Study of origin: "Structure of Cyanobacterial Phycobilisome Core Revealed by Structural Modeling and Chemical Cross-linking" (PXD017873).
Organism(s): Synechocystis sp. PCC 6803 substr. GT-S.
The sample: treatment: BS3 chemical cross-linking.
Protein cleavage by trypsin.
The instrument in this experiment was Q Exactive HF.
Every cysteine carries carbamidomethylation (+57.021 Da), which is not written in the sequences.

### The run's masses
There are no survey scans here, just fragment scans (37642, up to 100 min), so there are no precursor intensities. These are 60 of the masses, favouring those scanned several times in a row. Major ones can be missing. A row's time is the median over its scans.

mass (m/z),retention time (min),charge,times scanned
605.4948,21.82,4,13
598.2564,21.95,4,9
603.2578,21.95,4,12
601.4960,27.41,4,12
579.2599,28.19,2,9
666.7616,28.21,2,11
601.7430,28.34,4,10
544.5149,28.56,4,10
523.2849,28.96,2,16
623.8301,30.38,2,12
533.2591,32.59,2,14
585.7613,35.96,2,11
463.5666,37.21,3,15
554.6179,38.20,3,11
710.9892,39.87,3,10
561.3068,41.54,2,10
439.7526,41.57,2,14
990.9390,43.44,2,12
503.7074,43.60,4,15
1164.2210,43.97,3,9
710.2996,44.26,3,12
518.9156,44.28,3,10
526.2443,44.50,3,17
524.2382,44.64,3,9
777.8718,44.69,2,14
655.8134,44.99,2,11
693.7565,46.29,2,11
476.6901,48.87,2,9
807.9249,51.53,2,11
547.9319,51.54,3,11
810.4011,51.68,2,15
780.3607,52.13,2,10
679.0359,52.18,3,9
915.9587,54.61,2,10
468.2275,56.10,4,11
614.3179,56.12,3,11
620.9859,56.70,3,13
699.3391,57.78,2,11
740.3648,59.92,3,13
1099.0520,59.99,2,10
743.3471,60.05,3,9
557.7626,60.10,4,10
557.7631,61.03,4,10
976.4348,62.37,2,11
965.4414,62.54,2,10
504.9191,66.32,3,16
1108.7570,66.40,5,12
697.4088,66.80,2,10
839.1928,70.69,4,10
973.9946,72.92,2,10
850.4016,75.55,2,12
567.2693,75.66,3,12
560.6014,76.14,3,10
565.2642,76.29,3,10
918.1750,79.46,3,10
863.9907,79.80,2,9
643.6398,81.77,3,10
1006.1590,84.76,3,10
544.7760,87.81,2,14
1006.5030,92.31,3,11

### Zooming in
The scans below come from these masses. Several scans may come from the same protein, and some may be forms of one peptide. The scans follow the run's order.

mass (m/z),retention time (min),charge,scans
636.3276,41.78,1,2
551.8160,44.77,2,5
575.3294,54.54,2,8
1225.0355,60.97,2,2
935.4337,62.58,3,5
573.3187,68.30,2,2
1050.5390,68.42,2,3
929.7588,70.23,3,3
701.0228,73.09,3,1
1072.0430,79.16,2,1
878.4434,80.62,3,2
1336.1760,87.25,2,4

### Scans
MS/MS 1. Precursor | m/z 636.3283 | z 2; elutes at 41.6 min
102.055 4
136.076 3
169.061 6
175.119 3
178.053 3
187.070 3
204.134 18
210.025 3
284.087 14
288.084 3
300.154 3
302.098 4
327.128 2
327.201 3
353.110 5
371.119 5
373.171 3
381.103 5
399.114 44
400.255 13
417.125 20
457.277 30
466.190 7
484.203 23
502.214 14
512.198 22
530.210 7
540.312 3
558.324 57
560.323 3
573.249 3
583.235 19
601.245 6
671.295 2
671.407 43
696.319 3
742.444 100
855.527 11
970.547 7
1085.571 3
What each peak is: 102.055 [a1+]; 169.061 [b2-H2O+]; 187.070 [b2+]; 204.134 [y2+]; 284.087 [b3-H2O+]; 288.084 [int. GDD]; 300.154 [int. DIA]; 302.098 [b3+]; 327.201 [y7-H2O++]; 399.114 [b4-H2O+]; 400.255 [y4+]; 417.125 [b4+]; 457.277 [y5+]; 502.214 [a5+]; 512.198 [b5-H2O+]; 530.210 [b5+]; 540.312 [y6-H2O+]; 558.324 [y6+]; 573.249 [a6+]; 583.235 [b6-H2O+]; 601.245 [b6+]; 671.407 [y7+]; 696.319 [b7-H2O+]; 742.444 [y8+]; 855.527 [y9+]; 970.547 [y10+]
Best match: EGDDIAITGPVGK
Conf.: confident, 99%

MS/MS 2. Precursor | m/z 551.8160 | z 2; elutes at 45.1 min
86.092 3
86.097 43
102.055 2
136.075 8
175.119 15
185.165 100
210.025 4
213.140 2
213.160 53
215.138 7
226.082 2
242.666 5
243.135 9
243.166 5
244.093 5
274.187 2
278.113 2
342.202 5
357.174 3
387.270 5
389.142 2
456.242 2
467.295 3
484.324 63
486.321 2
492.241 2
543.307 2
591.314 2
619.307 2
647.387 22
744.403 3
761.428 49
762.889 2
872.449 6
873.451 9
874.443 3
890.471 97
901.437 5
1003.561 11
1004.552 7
What each peak is: 86.097 [immonium L/I]; 102.055 [immonium E]; 136.075 [immonium Y]; 175.119 [y1+]; 185.165 [a2+]; 213.160 [b2+]; 215.138 [int. LE-CO]; 226.082 [int. EN-H2O]; 242.666 [y4++]; 243.135 [int. LE]; 244.093 [int. EN]; 274.187 [y2+]; 278.113 [int. NY]; 342.202 [b3+]; 357.174 [int. LEN]; 387.270 [y3+]; 456.242 [b4+]; 467.295 [y4-NH3+]; 484.324 [y4+]; 543.307 [p-NH3++]; 591.314 [a5+]; 619.307 [b5+]; 647.387 [y5+]; 744.403 [y6-NH3+]; 761.428 [y6+]; 873.451 [y7-NH3+]; 890.471 [y7+]; 1003.561 [y8+]
Best match: VLENYPLVR
Conf.: confident, 99%

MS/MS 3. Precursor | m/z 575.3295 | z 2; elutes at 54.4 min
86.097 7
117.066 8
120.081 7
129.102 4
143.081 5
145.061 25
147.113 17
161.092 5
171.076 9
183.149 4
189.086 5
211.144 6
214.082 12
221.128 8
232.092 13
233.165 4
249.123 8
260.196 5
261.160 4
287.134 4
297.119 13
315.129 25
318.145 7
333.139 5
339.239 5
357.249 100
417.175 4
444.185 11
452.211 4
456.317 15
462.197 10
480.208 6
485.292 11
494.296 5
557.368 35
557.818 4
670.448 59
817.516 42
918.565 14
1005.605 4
What each peak is: 86.097 [immonium L/I]; 117.066 [a2+]; 120.081 [immonium F]; 129.102 [y1-H2O+]; 145.061 [b2+]; 147.113 [y1+]; 161.092 [int. ST-CO]; 171.076 [int. ST-H2O]; 183.149 [int. PL-CO]; 189.086 [int. ST]; 211.144 [int. PL]; 214.082 [b3-H2O+]; 221.128 [int. TF-CO]; 232.092 [b3+]; 233.165 [int. FI-CO]; 249.123 [int. TF]; 260.196 [y2+]; 261.160 [int. FI]; 315.129 [b4-H2O+]; 333.139 [b4+]; 339.239 [y3-H2O+]; 357.249 [y3+]; 452.211 [a5+]; 456.317 [y4+]; 462.197 [b5-H2O+]; 480.208 [b5+]; 494.296 [y9-H2O++]; 557.368 [y5+]; 670.448 [y6+]; 817.516 [y7+]; 918.565 [y8+]; 1005.605 [y9+]
Best match: SGSTFITVPLK
Conf.: confident, 99%

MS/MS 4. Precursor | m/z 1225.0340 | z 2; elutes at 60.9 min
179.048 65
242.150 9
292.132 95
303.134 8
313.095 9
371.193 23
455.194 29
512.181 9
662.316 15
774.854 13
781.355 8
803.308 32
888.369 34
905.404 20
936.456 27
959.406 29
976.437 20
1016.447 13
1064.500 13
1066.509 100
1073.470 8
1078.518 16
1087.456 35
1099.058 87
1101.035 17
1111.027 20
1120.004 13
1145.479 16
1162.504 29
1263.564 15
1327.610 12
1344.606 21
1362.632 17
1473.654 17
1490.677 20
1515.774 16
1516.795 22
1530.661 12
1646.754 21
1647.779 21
What each peak is: 179.048 [y1+]; 242.150 [b2+]; 292.132 [y2+]; 371.193 [b3+]; 455.194 [y3+]; 512.181 [int. CSTY]; 662.316 [b5+]; 803.308 [y6+]; 888.369 [b7-NH3+]; 905.404 [b7+]; 959.406 [y8+]; 976.437 [b8+]; 1016.447 [b9-NH3+]; 1087.456 [y9+]; 1145.479 [b10-NH3+]; 1162.504 [b10+]; 1263.564 [b11+]; 1344.606 [b12-H2O+]; 1362.632 [b12+]; 1473.654 [y13+]; 1490.677 [b13+]; 1530.661 [b14-NH3+]; 1646.754 [b15+]
Best match: QLEYQNEAGETVQGVCSTYLC
Conf.: confident, 99%

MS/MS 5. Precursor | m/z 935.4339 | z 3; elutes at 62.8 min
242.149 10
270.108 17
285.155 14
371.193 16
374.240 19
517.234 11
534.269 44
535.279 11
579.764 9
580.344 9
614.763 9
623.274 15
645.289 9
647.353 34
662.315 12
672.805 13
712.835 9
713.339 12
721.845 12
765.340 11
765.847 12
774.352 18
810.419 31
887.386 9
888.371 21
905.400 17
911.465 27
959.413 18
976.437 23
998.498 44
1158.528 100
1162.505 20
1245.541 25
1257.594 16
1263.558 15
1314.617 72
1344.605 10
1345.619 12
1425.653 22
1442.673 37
Relative to scan 4, this peptide measures about 355.23 Da heavier. The peaks in common include that scan's b2+, b3+, b5+, b7+, b8+, b10+ and b11+. Shifted by that mass: that scan's y1+ to 534.269 (y4+ here), y2+ to 647.353 (y5+ here), y3+ to 810.419 (y6+ here), y6+ to 1158.528 (y9+ here), y8+ to 1314.617 (y11+ here).
What each peak is: 242.149 [b2+]; 285.155 [int. VQG]; 371.193 [b3+]; 374.240 [y3+]; 517.234 [b4-NH3+]; 534.269 [y4+]; 579.764 [y9++]; 645.289 [b5-NH3+]; 647.353 [y5+]; 662.315 [b5+]; 712.835 [y12-H2O++]; 713.339 [y12-H2O++ M+1]; 721.845 [y12++]; 810.419 [y6+]; 887.386 [b7-H2O+]; 888.371 [b7-NH3+]; 905.400 [b7+]; 911.465 [y7+]; 959.413 [b8-NH3+]; 976.437 [b8+]; 998.498 [y8+]; 1158.528 [y9+]; 1162.505 [b10+]; 1245.541 [b11-H2O+]; 1257.594 [y10+]; 1263.558 [b11+]; 1314.617 [y11+]; 1344.605 [b12-H2O+]; 1345.619 [b12-H2O+ M+1]; 1425.653 [y12-NH3+]; 1442.673 [y12+]
Best match: QLEYQNEAGETVQGVCSTYLCNIK
Conf.: confident, 99%

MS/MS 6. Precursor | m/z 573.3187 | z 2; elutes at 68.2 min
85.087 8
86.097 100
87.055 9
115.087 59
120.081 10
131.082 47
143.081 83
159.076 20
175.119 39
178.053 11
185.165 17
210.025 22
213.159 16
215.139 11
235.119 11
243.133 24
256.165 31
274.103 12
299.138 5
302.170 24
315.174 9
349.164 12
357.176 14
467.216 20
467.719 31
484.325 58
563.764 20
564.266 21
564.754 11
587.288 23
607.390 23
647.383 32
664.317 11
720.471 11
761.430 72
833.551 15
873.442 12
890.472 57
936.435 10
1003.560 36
Compared with scan 2, the neutral mass is about 43.01 Da heavier. The peaks in common include scan 2's y1+, y4+, y5+, y6+, y7+ and y8+. Shifted by that mass: scan 2's b2+ to 256.165.
What each peak is: 86.097 [immonium L/I]; 87.055 [immonium N]; 115.087 [a1+]; 143.081 [b1+]; 175.119 [y1+]; 185.165 [int. LV-CO]; 213.159 [int. LV]; 215.139 [int. LE-CO]; 243.133 [int. LE]; 256.165 [b2+]; 357.176 [int. LEN]; 484.325 [y4+]; 647.383 [y5+]; 761.430 [y6+]; 873.442 [y7-NH3+]; 890.472 [y7+]; 1003.560 [y8+]
Best match: [Carbamyl]-VLENYPLVR
Conf.: probable, 85%
Alternative assignments: something unlisted (unlikely, 15%)

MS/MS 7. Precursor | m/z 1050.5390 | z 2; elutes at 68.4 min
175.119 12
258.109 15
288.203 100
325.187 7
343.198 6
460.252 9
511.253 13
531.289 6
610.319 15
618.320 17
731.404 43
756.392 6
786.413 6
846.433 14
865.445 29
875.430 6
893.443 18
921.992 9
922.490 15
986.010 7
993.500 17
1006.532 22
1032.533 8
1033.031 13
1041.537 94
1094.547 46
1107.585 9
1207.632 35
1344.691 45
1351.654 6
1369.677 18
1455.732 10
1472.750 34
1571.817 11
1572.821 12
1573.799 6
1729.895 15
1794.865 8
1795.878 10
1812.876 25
What each peak is: 175.119 [y1+]; 258.109 [b3+]; 288.203 [y2+]; 343.198 [int. AIGT]; 460.252 [y4+]; 511.253 [b6-H2O+]; 531.289 [y5+]; 610.319 [b7-H2O+]; 618.320 [y6+]; 731.404 [y7+]; 756.392 [b8+]; 786.413 [y14++]; 846.433 [y8+]; 865.445 [y16++]; 875.430 [b9-H2O+]; 893.443 [b9+]; 921.992 [y17++]; 922.490 [y17++ M+1]; 986.010 [y19++]; 993.500 [y9+]; 1006.532 [b10+]; 1041.537 [p-H2O++]; 1094.547 [y10+]; 1107.585 [b11+]; 1207.632 [y11+]; 1344.691 [y12+]; 1351.654 [b13-H2O+]; 1369.677 [b13+]; 1455.732 [y13-NH3+]; 1472.750 [y13+]; 1571.817 [y14+]; 1572.821 [y14+ M+1]; 1729.895 [y16+]; 1794.865 [b18-H2O+]; 1795.878 [b18-H2O+ M+1]; 1812.876 [b18+]
Best match: EGAIGTVQHLTFDLSAGDLR
Conf.: confident, 99%

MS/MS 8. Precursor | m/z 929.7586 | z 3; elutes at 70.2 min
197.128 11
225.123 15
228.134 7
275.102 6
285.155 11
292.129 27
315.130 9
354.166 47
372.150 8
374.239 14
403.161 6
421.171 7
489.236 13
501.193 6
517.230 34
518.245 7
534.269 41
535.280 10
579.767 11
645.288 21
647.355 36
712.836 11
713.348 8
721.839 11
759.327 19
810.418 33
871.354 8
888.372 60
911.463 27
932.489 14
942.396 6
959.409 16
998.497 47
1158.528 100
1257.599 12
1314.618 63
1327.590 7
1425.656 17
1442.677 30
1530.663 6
Compared with scan 5, the neutral mass is about 17.03 Da lighter. Recurring here: scan 5's y7+, y8+, y9+, y9++, y10+, y11+, y12+ and y12++. Shifted by that mass: scan 5's b2+ to 225.123, b3+ to 354.166, b5+ to 645.288, b7+ to 888.372, b8+ to 959.409.
What each peak is: 197.128 [a2+]; 225.123 [b2+]; 228.134 [int. VQ]; 285.155 [int. VQG]; 292.129 [int. YQ]; 315.130 [int. NEA]; 354.166 [b3+]; 372.150 [int. QNE]; 374.239 [y3+]; 403.161 [int. EYQ-H2O]; 421.171 [int. EYQ]; 489.236 [a4+]; 517.230 [b4+]; 534.269 [y4+]; 579.767 [y9++]; 645.288 [b5+]; 647.355 [y5+]; 712.836 [y12-H2O++]; 721.839 [y12++]; 759.327 [b6+]; 810.418 [y6+]; 871.354 [b7-NH3+]; 888.372 [b7+]; 911.463 [y7+]; 959.409 [b8+]; 998.497 [y8+]; 1158.528 [y9+]; 1257.599 [y10+]; 1314.618 [y11+]; 1327.590 [b12-H2O+]; 1425.656 [y12-NH3+]; 1442.677 [y12+]; 1530.663 [b14+]
Best match: [Gln->pyro-Glu]-QLEYQNEAGETVQGVCSTYLCNIK
Conf.: confident, 99%

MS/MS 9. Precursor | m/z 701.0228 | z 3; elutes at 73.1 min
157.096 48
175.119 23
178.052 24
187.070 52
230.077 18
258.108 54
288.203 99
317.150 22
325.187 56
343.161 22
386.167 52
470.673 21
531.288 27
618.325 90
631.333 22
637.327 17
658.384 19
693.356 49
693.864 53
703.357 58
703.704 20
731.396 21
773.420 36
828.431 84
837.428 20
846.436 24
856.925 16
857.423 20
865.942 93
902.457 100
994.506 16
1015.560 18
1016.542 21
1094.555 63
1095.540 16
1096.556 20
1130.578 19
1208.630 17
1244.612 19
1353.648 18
Against scan 7, this peptide measures about 0.98 Da heavier. The peaks in common include scan 7's b3+, y1+, y2+, y5+, y6+, y7+, y8+ and y10+. Shifted by that mass, divided by the ion's charge: that scan's y16++ to 865.942.
What each peak is: 175.119 [y1+]; 187.070 [b2+]; 258.108 [b3+]; 288.203 [y2+]; 531.288 [y5+]; 618.325 [y6+]; 731.396 [y7+]; 828.431 [y8-H2O+]; 837.428 [y15++]; 846.436 [y8+]; 856.925 [y16-H2O++]; 857.423 [y16-NH3++]; 865.942 [y16++]; 1094.555 [y10+]; 1353.648 [b13-NH3+]
Best match: EGAIGTVQ[Deamidated]HLTFDLSAGDLR
Conf.: probable, 85%
Alternative assignments: something unlisted (unlikely, 15%)

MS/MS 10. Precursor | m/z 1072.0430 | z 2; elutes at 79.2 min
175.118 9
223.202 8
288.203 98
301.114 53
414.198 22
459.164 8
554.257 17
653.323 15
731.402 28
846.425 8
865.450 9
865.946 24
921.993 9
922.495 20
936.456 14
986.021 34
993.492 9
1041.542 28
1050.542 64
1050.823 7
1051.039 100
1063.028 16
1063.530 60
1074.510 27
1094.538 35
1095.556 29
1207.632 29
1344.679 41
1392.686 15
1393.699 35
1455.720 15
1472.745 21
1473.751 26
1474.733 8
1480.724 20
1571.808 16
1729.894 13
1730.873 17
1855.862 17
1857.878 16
Compared with scan 7, this peptide measures about 43.01 Da heavier. Shared peaks include scan 7's y11+, y12+, y13+, y14+, y16+, y16++, y17++ and y19++. Moved by the same mass: that scan's b3+ to 301.114, b9+ to 936.456, b18+ to 1855.862.
What each peak is: 175.118 [y1+]; 288.203 [y2+]; 301.114 [b3+]; 414.198 [b4+]; 554.257 [b6-H2O+]; 653.323 [b7-H2O+]; 731.402 [y7+]; 846.425 [y8+]; 865.450 [y16++]; 921.993 [y17++]; 922.495 [y17++ M+1]; 936.456 [b9+]; 986.021 [y19++]; 993.492 [y9+]; 1063.028 [p-H2O++]; 1063.530 [p-NH3++]; 1094.538 [y10+]; 1207.632 [y11+]; 1344.679 [y12+]; 1455.720 [y13-NH3+]; 1472.745 [y13+]; 1473.751 [y13+ M+1]; 1571.808 [y14+]; 1729.894 [y16+]; 1855.862 [b18+]
Best match: [Carbamyl]-EGAIGTVQHLTFDLSAGDLR
Conf.: probable, 90%

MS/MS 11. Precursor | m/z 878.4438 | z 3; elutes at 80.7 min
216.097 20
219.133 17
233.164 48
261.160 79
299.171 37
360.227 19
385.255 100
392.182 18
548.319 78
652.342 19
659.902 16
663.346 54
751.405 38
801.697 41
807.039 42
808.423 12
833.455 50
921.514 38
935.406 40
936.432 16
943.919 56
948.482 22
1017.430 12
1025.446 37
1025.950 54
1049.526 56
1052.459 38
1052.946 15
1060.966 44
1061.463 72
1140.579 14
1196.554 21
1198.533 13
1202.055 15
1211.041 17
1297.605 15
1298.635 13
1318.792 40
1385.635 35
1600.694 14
What each peak is: 216.097 [int. SQ]; 233.164 [a2+]; 261.160 [b2+]; 360.227 [b3+]; 385.255 [y3+]; 392.182 [int. VYE]; 548.319 [y4+]; 652.342 [b5+]; 663.346 [y5+]; 751.405 [b6+]; 833.455 [y7+]; 921.514 [b8+]; 948.482 [y8+]; 1049.526 [y9+]; 1196.554 [y10+]; 1297.605 [y11+]
Best match: LFVYEVIGLSQSTM[Oxidation]TDGLDYPIR
Conf.: confident, 99%

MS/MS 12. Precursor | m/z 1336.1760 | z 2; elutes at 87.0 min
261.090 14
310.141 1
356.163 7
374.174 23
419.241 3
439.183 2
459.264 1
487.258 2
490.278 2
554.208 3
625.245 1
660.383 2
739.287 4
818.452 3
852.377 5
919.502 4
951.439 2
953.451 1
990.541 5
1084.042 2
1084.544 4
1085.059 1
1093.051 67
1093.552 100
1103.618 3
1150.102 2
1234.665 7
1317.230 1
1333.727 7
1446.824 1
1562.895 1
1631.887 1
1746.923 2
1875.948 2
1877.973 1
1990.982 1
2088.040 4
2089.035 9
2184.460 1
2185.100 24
What each peak is: 261.090 [b2+]; 310.141 [int. PPD]; 356.163 [b3-H2O+]; 374.174 [b3+]; 419.241 [y3+]; 439.183 [int. PPDE]; 459.264 [a4+]; 487.258 [b4+]; 490.278 [y4+]; 554.208 [int. PPDED]; 625.245 [int. PPDEDA]; 660.383 [y6+]; 818.452 [y8+]; 919.502 [y9+]; 990.541 [y10+]; 1084.042 [y21-H2O++]; 1084.544 [y21-NH3++]; 1093.051 [y21++]; 1093.552 [y21++ M+1]; 1103.618 [y11+]; 1234.665 [y12+]; 1333.727 [y13+]; 1446.824 [y14+]; 1631.887 [y16+]; 1746.923 [y17+]; 1875.948 [y18+]; 1990.982 [y19+]; 2088.040 [y20+]; 2089.035 [y20+ M+1]; 2185.100 [y21+]
Best match: EMLLPPDEDANIVMLATGTGIAPFR
Conf.: confident, 99%

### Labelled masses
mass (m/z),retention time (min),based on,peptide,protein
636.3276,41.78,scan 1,EGDDIAITGPVGK,petH
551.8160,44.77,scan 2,VLENYPLVR,petH
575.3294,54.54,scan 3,SGSTFITVPLK,petH
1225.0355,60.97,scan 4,QLEYQNEAGETVQGVCSTYLC,petH
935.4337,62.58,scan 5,QLEYQNEAGETVQGVCSTYLCNIK,petH
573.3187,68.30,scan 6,[Carbamyl]-VLENYPLVR,petH
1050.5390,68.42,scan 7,EGAIGTVQHLTFDLSAGDLR,petH
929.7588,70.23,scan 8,[Gln->pyro-Glu]-QLEYQNEAGETVQGVCSTYLCNIK,petH
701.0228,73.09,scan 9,EGAIGTVQ[Deamidated]HLTFDLSAGDLR,petH
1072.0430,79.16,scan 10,[Carbamyl]-EGAIGTVQHLTFDLSAGDLR,petH
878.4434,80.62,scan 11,LFVYEVIGLSQSTM[Oxidation]TDGLDYPIR,petH
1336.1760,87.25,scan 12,EMLLPPDEDANIVMLATGTGIAPFR,petH

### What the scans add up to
- Scans 1, 2, 3, 4, 5, 6, 7, 8, 9, 10, 11 and 12: 8 peptides of Ferredoxin--NADP reductase (petH, Q55318). These scans cover residues 20-42, 44-54, 140-168 and 216-277 of its 413 residues.